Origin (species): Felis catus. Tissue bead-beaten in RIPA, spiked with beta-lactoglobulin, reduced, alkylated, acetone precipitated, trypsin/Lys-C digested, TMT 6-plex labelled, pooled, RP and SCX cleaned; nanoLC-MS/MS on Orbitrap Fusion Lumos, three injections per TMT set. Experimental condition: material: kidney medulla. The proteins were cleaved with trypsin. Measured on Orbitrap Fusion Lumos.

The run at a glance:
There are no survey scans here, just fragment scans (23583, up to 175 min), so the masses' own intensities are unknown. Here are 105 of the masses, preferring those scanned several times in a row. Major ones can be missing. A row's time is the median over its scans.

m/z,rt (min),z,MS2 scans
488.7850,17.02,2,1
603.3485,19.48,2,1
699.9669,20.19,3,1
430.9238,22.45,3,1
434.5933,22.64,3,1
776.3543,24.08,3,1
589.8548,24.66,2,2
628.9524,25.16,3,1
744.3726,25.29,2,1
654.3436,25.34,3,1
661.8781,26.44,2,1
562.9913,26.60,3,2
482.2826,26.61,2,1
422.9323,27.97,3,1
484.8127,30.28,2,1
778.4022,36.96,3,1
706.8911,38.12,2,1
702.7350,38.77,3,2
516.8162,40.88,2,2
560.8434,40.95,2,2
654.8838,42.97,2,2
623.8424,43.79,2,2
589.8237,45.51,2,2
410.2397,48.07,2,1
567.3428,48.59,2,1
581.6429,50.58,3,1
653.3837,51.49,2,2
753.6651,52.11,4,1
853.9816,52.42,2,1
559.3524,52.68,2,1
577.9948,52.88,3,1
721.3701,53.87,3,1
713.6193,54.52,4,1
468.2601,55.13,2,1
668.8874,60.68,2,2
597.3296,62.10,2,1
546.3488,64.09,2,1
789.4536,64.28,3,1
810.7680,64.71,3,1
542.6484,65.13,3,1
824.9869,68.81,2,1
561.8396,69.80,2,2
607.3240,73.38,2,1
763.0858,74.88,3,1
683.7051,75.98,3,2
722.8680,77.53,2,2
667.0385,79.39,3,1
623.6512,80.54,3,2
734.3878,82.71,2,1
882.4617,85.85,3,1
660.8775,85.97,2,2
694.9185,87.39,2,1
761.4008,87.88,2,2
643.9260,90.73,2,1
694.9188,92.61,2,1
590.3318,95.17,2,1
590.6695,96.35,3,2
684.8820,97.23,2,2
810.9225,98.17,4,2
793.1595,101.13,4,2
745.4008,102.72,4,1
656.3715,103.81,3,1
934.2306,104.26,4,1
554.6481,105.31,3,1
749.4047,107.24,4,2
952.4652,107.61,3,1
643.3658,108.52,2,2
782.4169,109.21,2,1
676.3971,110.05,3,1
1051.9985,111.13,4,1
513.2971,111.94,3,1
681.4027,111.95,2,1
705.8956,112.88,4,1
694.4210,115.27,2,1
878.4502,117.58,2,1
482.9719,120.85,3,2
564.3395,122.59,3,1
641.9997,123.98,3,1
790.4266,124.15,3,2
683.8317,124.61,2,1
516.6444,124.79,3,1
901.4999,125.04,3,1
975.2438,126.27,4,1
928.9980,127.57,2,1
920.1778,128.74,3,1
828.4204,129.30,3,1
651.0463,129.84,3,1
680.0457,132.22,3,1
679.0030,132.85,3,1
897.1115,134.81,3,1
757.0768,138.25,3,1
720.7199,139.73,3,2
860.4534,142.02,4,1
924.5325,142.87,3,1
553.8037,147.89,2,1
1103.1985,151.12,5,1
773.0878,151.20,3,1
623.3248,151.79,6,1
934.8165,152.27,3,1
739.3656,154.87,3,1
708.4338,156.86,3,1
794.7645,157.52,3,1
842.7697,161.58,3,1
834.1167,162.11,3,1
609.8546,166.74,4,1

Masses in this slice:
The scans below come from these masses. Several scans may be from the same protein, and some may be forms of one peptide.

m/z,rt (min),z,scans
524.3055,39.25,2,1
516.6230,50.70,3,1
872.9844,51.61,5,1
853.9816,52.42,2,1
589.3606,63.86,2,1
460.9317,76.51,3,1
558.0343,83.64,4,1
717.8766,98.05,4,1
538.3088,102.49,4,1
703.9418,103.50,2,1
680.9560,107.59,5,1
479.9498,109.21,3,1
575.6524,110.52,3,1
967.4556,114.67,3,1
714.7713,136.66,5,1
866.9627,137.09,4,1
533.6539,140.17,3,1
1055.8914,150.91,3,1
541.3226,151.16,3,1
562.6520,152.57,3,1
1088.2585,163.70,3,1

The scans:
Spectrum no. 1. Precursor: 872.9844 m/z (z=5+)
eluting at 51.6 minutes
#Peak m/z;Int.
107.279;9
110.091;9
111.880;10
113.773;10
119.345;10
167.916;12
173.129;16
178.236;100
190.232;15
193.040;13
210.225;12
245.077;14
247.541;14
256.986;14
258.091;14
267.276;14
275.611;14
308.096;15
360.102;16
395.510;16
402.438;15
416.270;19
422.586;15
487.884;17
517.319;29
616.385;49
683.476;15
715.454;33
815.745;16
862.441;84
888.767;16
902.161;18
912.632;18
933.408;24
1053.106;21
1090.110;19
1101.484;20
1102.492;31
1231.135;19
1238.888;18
Peaks accounted for: no ion series assigned
First choice: unknown

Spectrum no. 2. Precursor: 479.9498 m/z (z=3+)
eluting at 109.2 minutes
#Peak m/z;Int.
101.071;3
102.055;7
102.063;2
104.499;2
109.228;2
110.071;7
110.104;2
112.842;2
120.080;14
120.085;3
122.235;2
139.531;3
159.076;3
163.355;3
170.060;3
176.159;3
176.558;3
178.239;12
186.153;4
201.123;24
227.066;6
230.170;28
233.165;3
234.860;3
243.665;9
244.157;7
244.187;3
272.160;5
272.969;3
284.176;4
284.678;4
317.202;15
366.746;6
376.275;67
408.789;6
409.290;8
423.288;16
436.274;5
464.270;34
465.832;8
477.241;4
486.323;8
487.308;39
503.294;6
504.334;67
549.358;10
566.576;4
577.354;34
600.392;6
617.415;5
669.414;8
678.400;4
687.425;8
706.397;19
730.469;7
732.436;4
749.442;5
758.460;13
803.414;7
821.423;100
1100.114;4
Peaks accounted for: 376.275 = y(1); 504.334 = y(2); 617.415 = y(3); 317.202 = b(1); 464.270 = b(2); 577.354 = b(3); 706.397 = b(4); 821.423 = b(5); 486.323 = y(2)-H2O; 487.308 = y(2)-NH3; 244.157 = y(2)-NH3++; 600.392 = y(3)-NH3; 803.414 = b(5)-H2O; 436.274 = a(2); 549.358 = a(3); 678.400 = a(4); 101.071 = immonium Q; 102.055 = immonium E; 120.080 = immonium F; 230.170 = cleaved tag
First choice: (+229.16)-SFLEDIQK(+229.16)
Estimated probability: 0.99

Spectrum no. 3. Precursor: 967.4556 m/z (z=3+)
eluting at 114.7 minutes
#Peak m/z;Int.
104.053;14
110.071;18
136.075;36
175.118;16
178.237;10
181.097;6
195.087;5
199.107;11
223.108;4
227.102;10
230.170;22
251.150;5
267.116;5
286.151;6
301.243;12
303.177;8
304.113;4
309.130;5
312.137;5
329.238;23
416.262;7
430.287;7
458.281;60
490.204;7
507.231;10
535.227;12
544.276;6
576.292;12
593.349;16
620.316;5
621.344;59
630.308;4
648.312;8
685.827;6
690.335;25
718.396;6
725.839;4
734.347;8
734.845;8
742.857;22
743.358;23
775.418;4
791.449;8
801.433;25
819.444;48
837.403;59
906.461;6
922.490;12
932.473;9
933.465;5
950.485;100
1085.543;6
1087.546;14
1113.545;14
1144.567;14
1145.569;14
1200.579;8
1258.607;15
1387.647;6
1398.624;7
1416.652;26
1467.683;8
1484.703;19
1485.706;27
Peaks accounted for: 175.118 = y(1); 303.177 = y(2); 416.262 = y(3); 576.292 = y(4); 690.335 = y(5); 837.403 = y(6); 1087.546 = y(8); 544.276 = y(8)++; 1144.567 = y(9); 1258.607 = y(10); 1387.647 = y(11); 1484.703 = y(12); 742.857 = y(12)++; 329.238 = b(1); 458.281 = b(2); 621.344 = b(3); 718.396 = b(4); 819.444 = b(5); 950.485 = b(6); 1113.545 = b(7); 1200.579 = b(8); 1416.652 = b(10); 286.151 = y(2)-NH3; 933.465 = y(7)-NH3; 1467.683 = y(12)-NH3; 734.347 = y(12)-NH3++; 801.433 = b(5)-H2O; 932.473 = b(6)-H2O; 301.243 = a(1); 430.287 = a(2); 593.349 = a(3); 791.449 = a(5); 922.490 = a(6); 181.097 = internal-PT-H2O; 195.087 = internal-GH; 199.107 = internal-PT; 227.102 = internal-PE; 251.150 = internal-HL; 304.113 = internal-STD; 309.130 = internal-NGH; 535.227 = internal-PENGH; 648.312 = internal-PENGHL; 104.053 = immonium M; 110.071 = immonium H; 136.075 = immonium Y; 230.170 = cleaved tag; 734.845 = y(12)-NH3++ 13C; 743.358 = y(12)++ 13C; 1145.569 = y(9) 13C; 1485.706 = y(12) 13C
First choice: (+229.16)-VEYPTMYSTDPENGHLFNC(+57.02)IQR
Estimated probability: 0.99

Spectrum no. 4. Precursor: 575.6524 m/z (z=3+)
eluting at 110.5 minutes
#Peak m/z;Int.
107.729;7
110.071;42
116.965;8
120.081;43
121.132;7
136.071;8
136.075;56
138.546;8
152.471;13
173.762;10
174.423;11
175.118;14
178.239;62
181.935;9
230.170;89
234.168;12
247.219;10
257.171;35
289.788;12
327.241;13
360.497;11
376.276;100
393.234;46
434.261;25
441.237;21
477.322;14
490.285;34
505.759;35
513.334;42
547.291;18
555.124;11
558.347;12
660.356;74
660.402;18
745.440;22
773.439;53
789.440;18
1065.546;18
Peaks accounted for: 376.276 = y(1); 513.334 = y(2); 257.171 = y(2)++; 660.402 = y(3); 789.440 = y(4); 434.261 = b(2); 660.356 = b(4); 773.439 = b(5); 1065.546 = b(7); 745.440 = a(5); 110.071 = immonium H; 120.081 = immonium F; 136.075 = immonium Y; 230.170 = cleaved tag
First choice: (+229.16)-GFPEIYEFHK(+229.16)
Estimated probability: 0.99

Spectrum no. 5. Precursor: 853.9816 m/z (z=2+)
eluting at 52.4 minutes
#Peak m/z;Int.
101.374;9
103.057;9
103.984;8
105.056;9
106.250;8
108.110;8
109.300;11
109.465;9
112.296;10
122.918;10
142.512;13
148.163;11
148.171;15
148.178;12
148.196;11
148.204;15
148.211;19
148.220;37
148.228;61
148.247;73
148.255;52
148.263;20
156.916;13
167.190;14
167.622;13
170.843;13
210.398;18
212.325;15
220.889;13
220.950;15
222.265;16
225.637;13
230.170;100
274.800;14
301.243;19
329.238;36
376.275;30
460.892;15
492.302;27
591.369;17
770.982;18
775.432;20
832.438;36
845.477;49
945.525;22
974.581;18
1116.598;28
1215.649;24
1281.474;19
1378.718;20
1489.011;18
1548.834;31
Peaks accounted for: 376.275 = y(1); 775.432 = y(5); 832.438 = y(6); 945.525 = y(7); 1116.598 = y(9); 1215.649 = y(10); 1378.718 = y(11); 329.238 = b(1); 492.302 = b(2); 591.369 = b(3); 301.243 = a(1); 845.477 = precursor-NH3++; 230.170 = cleaved tag
First choice: (+229.16)-VYVGNLGNNGNK(+229.16)
Estimated probability: 0.99

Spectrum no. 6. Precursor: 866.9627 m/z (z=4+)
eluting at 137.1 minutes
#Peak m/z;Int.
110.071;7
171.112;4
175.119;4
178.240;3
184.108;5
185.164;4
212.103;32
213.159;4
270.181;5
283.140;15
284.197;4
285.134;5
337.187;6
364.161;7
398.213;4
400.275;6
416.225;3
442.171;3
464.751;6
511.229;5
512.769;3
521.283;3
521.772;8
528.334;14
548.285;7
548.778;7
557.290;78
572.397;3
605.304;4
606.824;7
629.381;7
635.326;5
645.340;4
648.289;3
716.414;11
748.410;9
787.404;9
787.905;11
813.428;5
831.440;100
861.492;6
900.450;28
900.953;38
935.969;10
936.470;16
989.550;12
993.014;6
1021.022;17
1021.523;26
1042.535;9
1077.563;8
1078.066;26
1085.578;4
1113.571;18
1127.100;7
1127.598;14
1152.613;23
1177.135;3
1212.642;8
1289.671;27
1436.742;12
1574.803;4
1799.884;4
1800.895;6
Peaks accounted for: 175.119 = y(1); 521.283 = y(4); 635.326 = y(5); 748.410 = y(6); 861.492 = y(7); 989.550 = y(8); 1152.613 = y(9); 1289.671 = y(10); 645.340 = y(10)++; 1436.742 = y(11); 787.404 = y(12)++; 1799.884 = y(14); 900.450 = y(14)++; 935.969 = y(15)++; 1021.022 = y(17)++; 1077.563 = y(18)++; 1127.100 = y(19)++; 400.275 = b(2); 528.334 = b(3); 629.381 = b(4); 716.414 = b(5); 831.440 = b(6); 1042.535 = b(8); 1113.571 = b(9); 1212.642 = b(10); 813.428 = b(6)-H2O; 1085.578 = a(9); 171.112 = internal-AV; 184.108 = internal-PN-CO; 185.164 = internal-VI-CO; 212.103 = internal-PN; 213.159 = internal-VI; 270.181 = internal-AVV; 283.140 = internal-PNA; 284.197 = internal-IGL; 285.134 = internal-HF; 364.161 = internal-PEH; 511.229 = internal-PEHF; 648.289 = internal-PEHFH; 110.071 = immonium H; 787.905 = y(12)++ 13C; 900.953 = y(14)++ 13C; 936.470 = y(15)++ 13C; 1021.523 = y(17)++ 13C; 1127.598 = y(19)++ 13C; 1800.895 = y(14) 13C
First choice: (+229.16)-GIQTSDPNAVVIGLAPEHFHYQILNQAFR
Estimated probability: 0.99

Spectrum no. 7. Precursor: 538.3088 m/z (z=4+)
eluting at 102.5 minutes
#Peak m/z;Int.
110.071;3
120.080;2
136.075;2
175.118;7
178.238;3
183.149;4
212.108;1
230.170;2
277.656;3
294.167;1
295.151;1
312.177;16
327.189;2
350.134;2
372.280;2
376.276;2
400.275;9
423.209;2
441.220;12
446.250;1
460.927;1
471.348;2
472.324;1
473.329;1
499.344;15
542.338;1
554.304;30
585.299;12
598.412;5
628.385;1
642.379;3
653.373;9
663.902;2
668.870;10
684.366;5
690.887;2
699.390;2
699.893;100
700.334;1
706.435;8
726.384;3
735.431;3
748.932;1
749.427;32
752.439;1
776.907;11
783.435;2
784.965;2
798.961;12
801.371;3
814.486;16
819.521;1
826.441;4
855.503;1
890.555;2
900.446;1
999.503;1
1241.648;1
Peaks accounted for: 175.118 = y(1); 312.177 = y(2); 441.220 = y(3); 554.304 = y(4); 277.656 = y(4)++; 653.373 = y(5); 327.189 = y(5)++; 752.439 = y(6); 668.870 = y(11)++; 446.250 = y(11)+++; 726.384 = y(12)++; 776.907 = y(13)++; 826.441 = y(14)++; 400.275 = b(2); 499.344 = b(3); 598.412 = b(4); 814.486 = b(6); 542.338 = b(8)++; 642.379 = b(10)++; 699.893 = b(11)++; 749.427 = b(12)++; 798.961 = b(13)++; 855.503 = b(14)++; 294.167 = y(2)-H2O; 295.151 = y(2)-NH3; 423.209 = y(3)-H2O; 212.108 = y(3)-H2O++; 690.887 = b(11)-H2O++; 372.280 = a(2); 471.348 = a(3); 110.071 = immonium H; 230.170 = cleaved tag
First choice: (+229.16)-GLVVTDLRAEDVVLEHR
Estimated probability: 0.99

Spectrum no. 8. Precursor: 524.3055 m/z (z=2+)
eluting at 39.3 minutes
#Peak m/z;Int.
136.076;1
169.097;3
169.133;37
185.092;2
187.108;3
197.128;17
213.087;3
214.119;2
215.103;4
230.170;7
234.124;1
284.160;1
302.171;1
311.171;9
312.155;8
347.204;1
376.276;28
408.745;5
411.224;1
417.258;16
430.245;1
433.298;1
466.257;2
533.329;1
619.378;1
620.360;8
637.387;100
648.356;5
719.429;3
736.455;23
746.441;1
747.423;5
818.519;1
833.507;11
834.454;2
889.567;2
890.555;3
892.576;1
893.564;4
Peaks accounted for: 376.276 = y(1); 637.387 = y(3); 736.455 = y(4); 833.507 = y(5); 417.258 = y(5)++; 215.103 = b(2); 312.155 = b(3); 411.224 = b(4); 619.378 = y(3)-H2O; 620.360 = y(3)-NH3; 719.429 = y(4)-NH3; 408.745 = y(5)-NH3++; 466.257 = y(6)-NH3++; 187.108 = a(2); 284.160 = a(3); 169.133 = internal-PV-CO; 185.092 = internal-DP-CO; 197.128 = internal-PV; 213.087 = internal-DP; 214.119 = internal-VN; 311.171 = internal-PVN; 230.170 = cleaved tag
First choice: VDPVNFK(+229.16)
Estimated probability: 0.90

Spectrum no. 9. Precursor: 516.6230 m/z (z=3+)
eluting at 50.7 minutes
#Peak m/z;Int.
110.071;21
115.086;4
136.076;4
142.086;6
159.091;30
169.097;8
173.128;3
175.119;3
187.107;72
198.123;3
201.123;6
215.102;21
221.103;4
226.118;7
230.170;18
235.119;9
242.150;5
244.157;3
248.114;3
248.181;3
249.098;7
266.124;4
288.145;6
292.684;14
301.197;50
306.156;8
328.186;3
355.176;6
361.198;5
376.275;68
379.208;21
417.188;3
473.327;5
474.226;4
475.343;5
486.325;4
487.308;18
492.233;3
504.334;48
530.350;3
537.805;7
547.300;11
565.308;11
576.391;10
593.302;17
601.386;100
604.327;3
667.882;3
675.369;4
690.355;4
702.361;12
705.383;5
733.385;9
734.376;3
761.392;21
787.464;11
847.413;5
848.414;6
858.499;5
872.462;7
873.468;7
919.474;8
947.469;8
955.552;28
Peaks accounted for: 376.275 = y(1); 504.334 = y(2); 601.386 = y(3); 301.197 = y(3)++; 787.464 = y(4); 858.499 = y(5); 955.552 = y(6); 215.102 = b(2); 328.186 = b(3); 593.302 = b(5); 690.355 = b(6); 761.392 = b(7); 947.469 = b(8); 486.325 = y(2)-H2O; 487.308 = y(2)-NH3; 244.157 = y(2)-NH3++; 292.684 = y(3)-NH3++; 187.107 = a(2); 565.308 = a(5); 919.474 = a(8); 169.097 = internal-PA; 198.123 = internal-PQ-CO; 226.118 = internal-PQ; 235.119 = internal-HP; 242.150 = internal-LQ; 266.124 = internal-QH; 306.156 = internal-HPA; 355.176 = internal-PAW; 379.208 = internal-LQH; 492.233 = internal-HPAW; 110.071 = immonium H; 159.091 = immonium W; 230.170 = cleaved tag
First choice: DVLQHPAWPQK(+229.16)
Estimated probability: 0.99

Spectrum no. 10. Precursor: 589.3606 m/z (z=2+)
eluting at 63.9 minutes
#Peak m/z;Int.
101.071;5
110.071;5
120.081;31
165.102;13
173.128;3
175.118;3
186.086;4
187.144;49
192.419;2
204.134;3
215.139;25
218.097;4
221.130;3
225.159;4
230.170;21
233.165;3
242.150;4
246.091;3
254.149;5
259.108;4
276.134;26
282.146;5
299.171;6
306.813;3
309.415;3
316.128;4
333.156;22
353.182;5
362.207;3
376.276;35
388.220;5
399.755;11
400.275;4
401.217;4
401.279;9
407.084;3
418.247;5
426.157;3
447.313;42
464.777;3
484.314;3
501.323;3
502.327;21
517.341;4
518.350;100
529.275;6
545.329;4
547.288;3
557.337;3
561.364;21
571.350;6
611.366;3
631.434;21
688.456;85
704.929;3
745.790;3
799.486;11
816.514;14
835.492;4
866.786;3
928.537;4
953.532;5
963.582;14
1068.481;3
Peaks accounted for: 376.276 = y(1); 447.313 = y(2); 518.350 = y(3); 631.434 = y(4); 688.456 = y(5); 816.514 = y(6); 963.582 = y(7); 215.139 = b(2); 362.207 = b(3); 547.288 = b(5); 501.323 = y(3)-NH3; 799.486 = y(6)-NH3; 529.275 = b(5)-H2O; 187.144 = a(2); 186.086 = internal-QG; 242.150 = internal-GIA; 276.134 = internal-FQ; 299.171 = internal-QGI; 333.156 = internal-FQG; 101.071 = immonium Q; 120.081 = immonium F; 230.170 = cleaved tag
First choice: TIFQGIAAK(+229.16)
Estimated probability: 0.99

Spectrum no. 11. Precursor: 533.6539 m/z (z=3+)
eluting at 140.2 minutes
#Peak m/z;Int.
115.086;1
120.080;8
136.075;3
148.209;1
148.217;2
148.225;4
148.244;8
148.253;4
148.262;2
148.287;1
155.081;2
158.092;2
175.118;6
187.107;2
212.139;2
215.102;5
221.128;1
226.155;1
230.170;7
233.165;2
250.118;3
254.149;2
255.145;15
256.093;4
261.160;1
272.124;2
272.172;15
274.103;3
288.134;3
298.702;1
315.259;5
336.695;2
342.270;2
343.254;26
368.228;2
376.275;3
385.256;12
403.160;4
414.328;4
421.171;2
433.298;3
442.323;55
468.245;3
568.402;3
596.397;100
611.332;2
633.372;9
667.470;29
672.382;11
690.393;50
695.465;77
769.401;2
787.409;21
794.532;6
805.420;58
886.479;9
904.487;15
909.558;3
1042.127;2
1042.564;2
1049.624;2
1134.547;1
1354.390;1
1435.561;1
Peaks accounted for: 175.118 = y(1); 272.172 = y(2); 385.256 = y(3); 633.372 = y(5); 690.393 = y(6); 805.420 = y(7); 904.487 = y(8); 343.254 = b(1); 442.323 = b(2); 596.397 = b(4); 695.465 = b(5); 794.532 = b(6); 909.558 = b(7); 158.092 = y(1)-NH3; 255.145 = y(2)-NH3; 368.228 = y(3)-NH3; 672.382 = y(6)-H2O; 336.695 = y(6)-H2O++; 787.409 = y(7)-H2O; 886.479 = y(8)-H2O; 1042.564 = y(10)-H2O; 1049.624 = b(9)-H2O; 315.259 = a(1); 414.328 = a(2); 568.402 = a(4); 667.470 = a(5); 155.081 = internal-PG; 187.107 = internal-VD-CO; 215.102 = internal-VD; 233.165 = internal-FL-CO; 254.149 = internal-VPG; 256.093 = internal-DGT-H2O; 261.160 = internal-FL; 272.124 = internal-VDG; 274.103 = internal-DGT; 421.171 = internal-DGTF; 468.245 = internal-PGVVD; 120.080 = immonium F; 230.170 = cleaved tag
First choice: (+229.16)-IVPGVVDGTFLPR
Estimated probability: 0.99

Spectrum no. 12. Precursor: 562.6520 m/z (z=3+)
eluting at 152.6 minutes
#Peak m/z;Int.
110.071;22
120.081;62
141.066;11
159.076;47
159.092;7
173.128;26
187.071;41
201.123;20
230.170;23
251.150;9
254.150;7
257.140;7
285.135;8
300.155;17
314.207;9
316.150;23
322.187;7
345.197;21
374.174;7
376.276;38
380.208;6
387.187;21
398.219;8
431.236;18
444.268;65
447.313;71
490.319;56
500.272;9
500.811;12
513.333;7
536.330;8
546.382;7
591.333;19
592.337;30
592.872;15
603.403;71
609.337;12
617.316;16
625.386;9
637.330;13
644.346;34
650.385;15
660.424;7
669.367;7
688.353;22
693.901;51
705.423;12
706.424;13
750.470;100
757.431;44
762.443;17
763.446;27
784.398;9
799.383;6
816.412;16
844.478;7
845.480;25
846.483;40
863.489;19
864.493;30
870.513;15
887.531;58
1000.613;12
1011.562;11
Peaks accounted for: 376.276 = y(1); 490.319 = y(2); 603.403 = y(3); 750.470 = y(4); 887.531 = y(5); 444.268 = y(5)++; 1000.613 = y(6); 500.811 = y(6)++; 536.330 = y(7)++; 592.872 = y(8)++; 650.385 = y(9)++; 693.901 = y(10)++; 187.071 = b(2); 300.155 = b(3); 387.187 = b(4); 159.076 = a(2); 173.128 = internal-LS-CO; 201.123 = internal-LS; 251.150 = internal-LH; 257.140 = internal-HF-CO; 285.135 = internal-HF; 316.150 = internal-LSD; 322.187 = internal-ALH; 398.219 = internal-LHF; 110.071 = immonium H; 120.081 = immonium F; 230.170 = cleaved tag
First choice: DALSDLALHFLNK(+229.16)
Estimated probability: 0.99

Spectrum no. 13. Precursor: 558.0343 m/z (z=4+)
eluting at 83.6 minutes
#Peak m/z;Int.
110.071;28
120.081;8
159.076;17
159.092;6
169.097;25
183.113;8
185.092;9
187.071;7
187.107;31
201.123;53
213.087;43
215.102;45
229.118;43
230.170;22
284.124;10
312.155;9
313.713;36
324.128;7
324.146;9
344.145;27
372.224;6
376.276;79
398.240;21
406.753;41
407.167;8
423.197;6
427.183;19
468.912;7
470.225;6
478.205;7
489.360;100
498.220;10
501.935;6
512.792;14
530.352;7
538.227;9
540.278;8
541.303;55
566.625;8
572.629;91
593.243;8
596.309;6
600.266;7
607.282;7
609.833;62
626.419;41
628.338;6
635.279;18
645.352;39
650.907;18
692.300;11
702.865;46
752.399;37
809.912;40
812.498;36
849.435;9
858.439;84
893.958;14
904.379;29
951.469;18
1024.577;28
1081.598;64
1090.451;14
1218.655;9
Peaks accounted for: no ion series assigned
First choice: no peptide assigned

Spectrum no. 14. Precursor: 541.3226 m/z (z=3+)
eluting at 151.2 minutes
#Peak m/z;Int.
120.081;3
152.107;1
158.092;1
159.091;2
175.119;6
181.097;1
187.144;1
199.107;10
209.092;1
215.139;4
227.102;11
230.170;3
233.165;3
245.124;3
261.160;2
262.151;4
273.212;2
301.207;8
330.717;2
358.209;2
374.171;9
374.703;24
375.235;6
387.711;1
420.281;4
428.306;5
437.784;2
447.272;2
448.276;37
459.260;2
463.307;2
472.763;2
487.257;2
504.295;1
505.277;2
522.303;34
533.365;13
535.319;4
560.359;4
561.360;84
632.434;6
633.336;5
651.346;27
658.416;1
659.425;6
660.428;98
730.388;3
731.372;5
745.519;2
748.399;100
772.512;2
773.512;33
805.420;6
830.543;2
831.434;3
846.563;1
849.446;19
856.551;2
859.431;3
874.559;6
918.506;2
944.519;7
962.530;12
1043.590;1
Peaks accounted for: 175.119 = y(1); 262.151 = y(2); 375.235 = y(3); 522.303 = y(4); 651.346 = y(5); 748.399 = y(6); 374.703 = y(6)++; 849.446 = y(7); 962.530 = y(8); 301.207 = b(1); 448.276 = b(2); 561.360 = b(3); 660.428 = b(4); 773.512 = b(5); 874.559 = b(6); 158.092 = y(1)-NH3; 245.124 = y(2)-NH3; 358.209 = y(3)-NH3; 504.295 = y(4)-H2O; 505.277 = y(4)-NH3; 633.336 = y(5)-H2O; 730.388 = y(6)-H2O; 731.372 = y(6)-NH3; 831.434 = y(7)-H2O; 944.519 = y(8)-H2O; 472.763 = y(8)-H2O++; 1043.590 = y(9)-H2O; 856.551 = b(6)-H2O; 273.212 = a(1); 420.281 = a(2); 533.365 = a(3); 632.434 = a(4); 745.519 = a(5); 846.563 = a(6); 535.319 = precursor-H2O+++; 181.097 = internal-TP-H2O; 187.144 = internal-LT-CO; 199.107 = internal-TP; 209.092 = internal-PE-H2O; 215.139 = internal-LT; 227.102 = internal-PE; 233.165 = internal-FI-CO; 261.160 = internal-FI; 374.171 = internal-PEF; 487.257 = internal-PEFL; 120.081 = immonium F; 230.170 = cleaved tag
First choice: (+229.16)-AFIVLTPEFLSR
Estimated probability: 0.99

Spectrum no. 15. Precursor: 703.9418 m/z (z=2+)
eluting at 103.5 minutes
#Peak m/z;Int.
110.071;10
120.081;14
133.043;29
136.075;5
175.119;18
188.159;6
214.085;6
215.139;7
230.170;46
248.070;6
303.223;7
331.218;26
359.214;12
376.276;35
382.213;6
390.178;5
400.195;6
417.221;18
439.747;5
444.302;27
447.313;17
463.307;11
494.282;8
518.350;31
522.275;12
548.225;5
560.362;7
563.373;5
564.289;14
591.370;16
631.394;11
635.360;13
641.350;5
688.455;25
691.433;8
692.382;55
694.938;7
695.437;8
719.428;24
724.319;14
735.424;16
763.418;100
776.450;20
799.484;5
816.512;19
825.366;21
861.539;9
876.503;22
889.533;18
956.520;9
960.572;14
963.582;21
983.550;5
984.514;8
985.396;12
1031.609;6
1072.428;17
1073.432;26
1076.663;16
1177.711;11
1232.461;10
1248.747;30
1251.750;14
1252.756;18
Relative to scan 10, this peptide measures about 229.16 Da heavier. Shared peaks include scan 10's y(1), y(2), y(3), y(5), y(6) and y(7). Moved by the same mass: scan 10's b(2) to 444.302, b(3) to 591.370, b(5) to 776.450.
Peaks accounted for: 376.276 = y(1); 447.313 = y(2); 518.350 = y(3); 688.455 = y(5); 816.512 = y(6); 963.582 = y(7); 1076.663 = y(8); 331.218 = b(1); 444.302 = b(2); 591.370 = b(3); 719.428 = b(4); 776.450 = b(5); 889.533 = b(6); 960.572 = b(7); 1031.609 = b(8); 799.484 = y(6)-NH3; 303.223 = a(1); 563.373 = a(3); 691.433 = a(4); 861.539 = a(6); 694.938 = precursor-H2O++; 120.081 = immonium F; 230.170 = cleaved tag; 695.437 = precursor-H2O++ 13C
First choice: (+229.16)-TIFQGIAAK(+229.16)
Estimated probability: 0.99
Likely co-fragmented peptide: (+229.16)-EYLGAIC(+57.02)SC(+57.02)TC(+57.02)FGGQR (3+), giving 175.119 = y(1); 417.221 = y(4); 522.275 = b(2); 564.289 = y(5); 635.360 = b(3); 692.382 = b(4); 724.319 = y(6); 763.418 = b(5); 825.366 = y(7); 876.503 = b(6); 985.396 = y(8); 1072.428 = y(9); 1232.461 = y(10)

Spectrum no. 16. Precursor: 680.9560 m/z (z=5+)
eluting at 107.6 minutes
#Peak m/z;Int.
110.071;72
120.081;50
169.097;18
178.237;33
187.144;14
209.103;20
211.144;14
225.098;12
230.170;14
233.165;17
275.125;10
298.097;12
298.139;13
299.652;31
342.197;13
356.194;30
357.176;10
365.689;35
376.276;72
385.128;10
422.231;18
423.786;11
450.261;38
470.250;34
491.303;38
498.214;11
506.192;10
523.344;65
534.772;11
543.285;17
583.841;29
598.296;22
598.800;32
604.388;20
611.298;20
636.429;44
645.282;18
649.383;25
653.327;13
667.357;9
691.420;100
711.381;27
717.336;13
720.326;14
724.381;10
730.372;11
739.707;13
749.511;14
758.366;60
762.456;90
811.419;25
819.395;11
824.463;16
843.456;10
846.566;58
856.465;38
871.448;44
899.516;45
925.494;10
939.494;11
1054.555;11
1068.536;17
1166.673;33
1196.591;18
Peaks accounted for: 376.276 = y(1); 491.303 = y(2); 604.388 = y(3); 691.420 = y(4); 762.456 = y(5); 899.516 = y(6); 450.261 = y(6)++; 1166.673 = y(9); 583.841 = y(9)++; 856.465 = y(14)++; 739.707 = y(18)+++; 645.282 = b(5); 758.366 = b(6); 871.448 = b(7); 233.165 = a(2); 730.372 = a(6); 843.456 = a(7); 169.097 = internal-PA; 209.103 = internal-HA; 225.098 = internal-SH; 275.125 = internal-HH; 298.097 = internal-HC(+57.02); 298.139 = internal-PAE; 385.128 = internal-SHC(+57.02); 498.214 = internal-LSHC(+57.02); 506.192 = internal-AC(+57.02)HH; 110.071 = immonium H; 120.081 = immonium F; 230.170 = cleaved tag
First choice: FLSHC(+57.02)LLVTLAC(+57.02)HHPAEFTPAVHASLDK(+229.16)
Estimated probability: 0.90

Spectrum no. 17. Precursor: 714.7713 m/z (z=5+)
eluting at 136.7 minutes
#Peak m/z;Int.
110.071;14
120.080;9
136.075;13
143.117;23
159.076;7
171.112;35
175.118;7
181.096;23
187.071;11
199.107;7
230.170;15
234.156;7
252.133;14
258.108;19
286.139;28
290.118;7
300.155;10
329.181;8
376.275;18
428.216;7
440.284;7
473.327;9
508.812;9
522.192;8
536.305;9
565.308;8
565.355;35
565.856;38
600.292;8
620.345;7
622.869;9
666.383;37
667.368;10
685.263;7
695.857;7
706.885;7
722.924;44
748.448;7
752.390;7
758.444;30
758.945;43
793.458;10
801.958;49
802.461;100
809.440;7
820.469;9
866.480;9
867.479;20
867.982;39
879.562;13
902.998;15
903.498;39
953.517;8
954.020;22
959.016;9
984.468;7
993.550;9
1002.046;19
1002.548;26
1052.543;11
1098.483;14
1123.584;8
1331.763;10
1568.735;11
Peaks accounted for: 175.118 = y(1); 879.562 = y(5); 440.284 = y(5)++; 508.812 = y(6)++; 565.355 = y(7)++; 622.869 = y(8)++; 1331.763 = y(9); 666.383 = y(9)++; 722.924 = y(10)++; 758.444 = y(11)++; 801.958 = y(12)++; 867.479 = y(13)++; 902.998 = y(14)++; 953.517 = y(15)++; 1002.046 = y(16)++; 171.112 = b(2); 286.139 = b(3); 984.468 = b(19)++; 752.390 = b(8)-H2O; 143.117 = a(2); 159.076 = internal-SA; 181.096 = internal-PT-H2O; 187.071 = internal-AD; 199.107 = internal-PT; 258.108 = internal-ADA; 290.118 = internal-AMS; 300.155 = internal-DAL; 110.071 = immonium H; 136.075 = immonium Y; 230.170 = cleaved tag; 565.856 = y(7)++ 13C; 758.945 = y(11)++ 13C; 867.982 = y(13)++ 13C; 1002.548 = y(16)++ 13C
First choice: VADALTQAVAHM(+15.99)DDLPTAMSALSDLHAYK(+229.16)LR
Estimated probability: 0.98

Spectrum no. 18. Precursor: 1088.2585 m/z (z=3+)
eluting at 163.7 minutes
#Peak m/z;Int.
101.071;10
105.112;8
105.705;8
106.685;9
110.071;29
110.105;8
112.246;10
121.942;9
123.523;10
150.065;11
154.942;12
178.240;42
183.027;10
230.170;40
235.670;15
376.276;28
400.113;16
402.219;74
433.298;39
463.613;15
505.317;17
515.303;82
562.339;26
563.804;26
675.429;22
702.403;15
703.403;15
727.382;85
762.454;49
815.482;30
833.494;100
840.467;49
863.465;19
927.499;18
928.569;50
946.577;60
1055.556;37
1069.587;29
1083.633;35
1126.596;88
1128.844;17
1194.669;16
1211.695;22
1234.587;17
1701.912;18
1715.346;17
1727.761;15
Peaks accounted for: 376.276 = y(1); 433.298 = y(2); 562.339 = y(3); 675.429 = y(4); 762.454 = y(5); 833.494 = y(6); 946.577 = y(7); 1083.633 = y(8); 1211.695 = y(9); 402.219 = b(2); 515.303 = b(3); 727.382 = b(5); 840.467 = b(6); 927.499 = b(7); 1055.556 = b(8); 1126.596 = b(9); 815.482 = y(6)-H2O; 928.569 = y(7)-H2O; 1194.669 = y(9)-NH3; 101.071 = immonium Q; 110.071 = immonium H; 230.170 = cleaved tag
First choice: (+229.16)-GDIPDLSQAPSSLLDALEQHLASLEGK(+229.16)
Estimated probability: 0.99

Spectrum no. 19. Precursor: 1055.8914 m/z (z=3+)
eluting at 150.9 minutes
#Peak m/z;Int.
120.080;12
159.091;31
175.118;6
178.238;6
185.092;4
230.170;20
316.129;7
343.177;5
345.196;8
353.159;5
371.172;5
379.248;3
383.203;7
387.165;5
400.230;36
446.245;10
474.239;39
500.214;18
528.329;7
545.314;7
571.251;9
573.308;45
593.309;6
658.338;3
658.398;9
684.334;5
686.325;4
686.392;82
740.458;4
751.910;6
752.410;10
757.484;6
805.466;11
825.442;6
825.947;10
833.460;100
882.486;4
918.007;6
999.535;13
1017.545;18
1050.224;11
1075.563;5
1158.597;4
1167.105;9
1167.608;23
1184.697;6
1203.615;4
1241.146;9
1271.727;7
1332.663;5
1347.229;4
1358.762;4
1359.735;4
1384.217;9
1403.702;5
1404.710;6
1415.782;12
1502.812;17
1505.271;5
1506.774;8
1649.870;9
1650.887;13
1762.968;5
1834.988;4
Peaks accounted for: 175.118 = y(1); 400.230 = y(4); 757.484 = y(5); 379.248 = y(5)++; 528.329 = y(8)++; 1184.697 = y(9); 1271.727 = y(10); 1358.762 = y(11); 1415.782 = y(12); 1502.812 = y(13); 751.910 = y(13)++; 1649.870 = y(14); 825.442 = y(14)++; 1762.968 = y(15); 1167.105 = y(20)++; 345.196 = b(1); 474.239 = b(2); 573.308 = b(3); 686.392 = b(4); 833.460 = b(5); 1017.545 = b(7); 1203.615 = b(8); 1332.663 = b(9); 1403.702 = b(10); 383.203 = y(4)-NH3; 740.458 = y(5)-NH3; 1158.597 = y(20)-NH3++; 999.535 = b(7)-H2O; 446.245 = a(2); 545.314 = a(3); 658.398 = a(4); 805.466 = a(5); 1050.224 = precursor-NH3+++; 185.092 = internal-PS; 316.129 = internal-WE; 353.159 = internal-PSW-H2O; 371.172 = internal-PSW; 387.165 = internal-WEA; 500.214 = internal-PSWE; 571.251 = internal-PSWEA; 684.334 = internal-PSWEAL; 120.080 = immonium F; 159.091 = immonium W; 230.170 = cleaved tag; 752.410 = y(13)++ 13C; 825.947 = y(14)++ 13C; 1167.608 = y(20)++ 13C; 1404.710 = b(10) 13C; 1650.887 = y(14) 13C
First choice: (+229.16)-DEVLFPSWEALFSGSSEGQLK(+229.16)PGAR
Estimated probability: 0.99

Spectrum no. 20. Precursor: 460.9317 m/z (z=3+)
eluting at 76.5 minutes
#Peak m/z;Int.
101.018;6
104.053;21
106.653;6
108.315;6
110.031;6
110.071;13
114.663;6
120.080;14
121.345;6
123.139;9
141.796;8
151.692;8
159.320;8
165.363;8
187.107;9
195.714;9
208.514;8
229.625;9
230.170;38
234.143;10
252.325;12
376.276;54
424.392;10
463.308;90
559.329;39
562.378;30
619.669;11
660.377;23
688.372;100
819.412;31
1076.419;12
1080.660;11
Peaks accounted for: 376.276 = y(1); 463.308 = y(2); 562.378 = y(3); 559.329 = b(3); 688.372 = b(4); 819.412 = b(5); 660.377 = a(4); 187.107 = internal-VS; 104.053 = immonium M; 230.170 = cleaved tag
First choice: (+229.16)-SLEEMVSK(+229.16)
Estimated probability: 0.99

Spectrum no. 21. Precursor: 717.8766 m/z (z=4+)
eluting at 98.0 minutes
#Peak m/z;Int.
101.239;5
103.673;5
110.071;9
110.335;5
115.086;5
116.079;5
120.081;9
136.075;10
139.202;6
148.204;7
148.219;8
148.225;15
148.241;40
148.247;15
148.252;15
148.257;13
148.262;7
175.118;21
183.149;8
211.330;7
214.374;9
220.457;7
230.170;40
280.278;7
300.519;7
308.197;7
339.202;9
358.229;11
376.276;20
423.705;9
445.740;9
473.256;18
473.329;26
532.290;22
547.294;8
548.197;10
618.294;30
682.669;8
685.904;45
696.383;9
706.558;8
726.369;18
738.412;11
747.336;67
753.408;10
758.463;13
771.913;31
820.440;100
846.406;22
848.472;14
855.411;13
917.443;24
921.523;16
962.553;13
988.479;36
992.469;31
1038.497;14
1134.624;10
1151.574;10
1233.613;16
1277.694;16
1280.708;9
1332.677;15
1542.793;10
Peaks accounted for: 175.118 = y(1); 532.290 = y(4); 726.369 = y(6); 855.411 = y(7); 992.469 = y(8); 1233.613 = y(10); 1332.677 = y(11); 771.913 = y(13)++; 820.440 = y(14)++; 547.294 = y(14)+++; 618.294 = b(4); 747.336 = b(5); 846.406 = b(6); 917.443 = b(7); 988.479 = b(8); 308.197 = internal-PPL; 339.202 = internal-LQP; 110.071 = immonium H; 136.075 = immonium Y; 230.170 = cleaved tag
First choice: (+229.16)-GTDN(+0.98)EVAALQPPLVQLHEGHPYPR
Estimated probability: 0.95

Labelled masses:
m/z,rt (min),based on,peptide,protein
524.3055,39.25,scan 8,VDPVNFK(+229.16),HBA (or a close relative)
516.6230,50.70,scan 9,DVLQHPAWPQK(+229.16),COL18A1
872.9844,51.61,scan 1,unlabelled,-
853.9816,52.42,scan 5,(+229.16)-VYVGNLGNNGNK(+229.16),SRSF3
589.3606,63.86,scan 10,TIFQGIAAK(+229.16),PGD
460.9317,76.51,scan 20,(+229.16)-SLEEMVSK(+229.16),PGD
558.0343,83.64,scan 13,unlabelled,-
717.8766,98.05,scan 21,(+229.16)-GTDN(+0.98)EVAALQPPLVQLHEGHPYPR,COL18A1
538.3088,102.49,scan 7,(+229.16)-GLVVTDLRAEDVVLEHR,Chitinase domain-containing protein 1 (A0ABI7W529)
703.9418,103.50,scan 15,(+229.16)-TIFQGIAAK(+229.16),PGD
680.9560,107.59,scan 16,FLSHC(+57.02)LLVTLAC(+57.02)HHPAEFTPAVHASLDK(+229.16),HBA (or a close relative)
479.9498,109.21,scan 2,(+229.16)-SFLEDIQK(+229.16),PGD
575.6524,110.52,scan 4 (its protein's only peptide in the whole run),(+229.16)-GFPEIYEFHK(+229.16),NCF1 (rests on one peptide)
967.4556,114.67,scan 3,(+229.16)-VEYPTMYSTDPENGHLFNC(+57.02)IQR,MGST3
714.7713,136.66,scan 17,VADALTQAVAHM(+15.99)DDLPTAMSALSDLHAYK(+229.16)LR,HBA (or a close relative)
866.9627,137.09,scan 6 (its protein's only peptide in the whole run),(+229.16)-GIQTSDPNAVVIGLAPEHFHYQILNQAFR,HDHD2 (rests on one peptide)
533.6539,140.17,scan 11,(+229.16)-IVPGVVDGTFLPR,CES2
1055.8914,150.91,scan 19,(+229.16)-DEVLFPSWEALFSGSSEGQLK(+229.16)PGAR,COL18A1
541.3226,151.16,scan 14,(+229.16)-AFIVLTPEFLSR,ACSM1
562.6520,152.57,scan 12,DALSDLALHFLNK(+229.16),CCT4
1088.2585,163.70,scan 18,(+229.16)-GDIPDLSQAPSSLLDALEQHLASLEGK(+229.16),PICALM

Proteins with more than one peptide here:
- Scans 2, 10, 15 and 20: 3 peptides of 6-phosphogluconate dehydrogenase, decarboxylating (PGD, A0ABI8A0Y7). These scans cover residues 57-64, 155-163 and 318-325 of its 483 residues.
- Scans 8, 16 and 17: 3 peptides of Hemoglobin subunit alpha (HBA, P07405). These scans cover residues 62-127 of its 141 residues.
- Scans 9, 19 and 21: 3 peptides of Thrombospondin-like N-terminal domain-containing protein (COL18A1, A0ABI7ZPG2). These scans cover residues 1231-1254, 1383-1407 and 1415-1425 of its 1492 residues.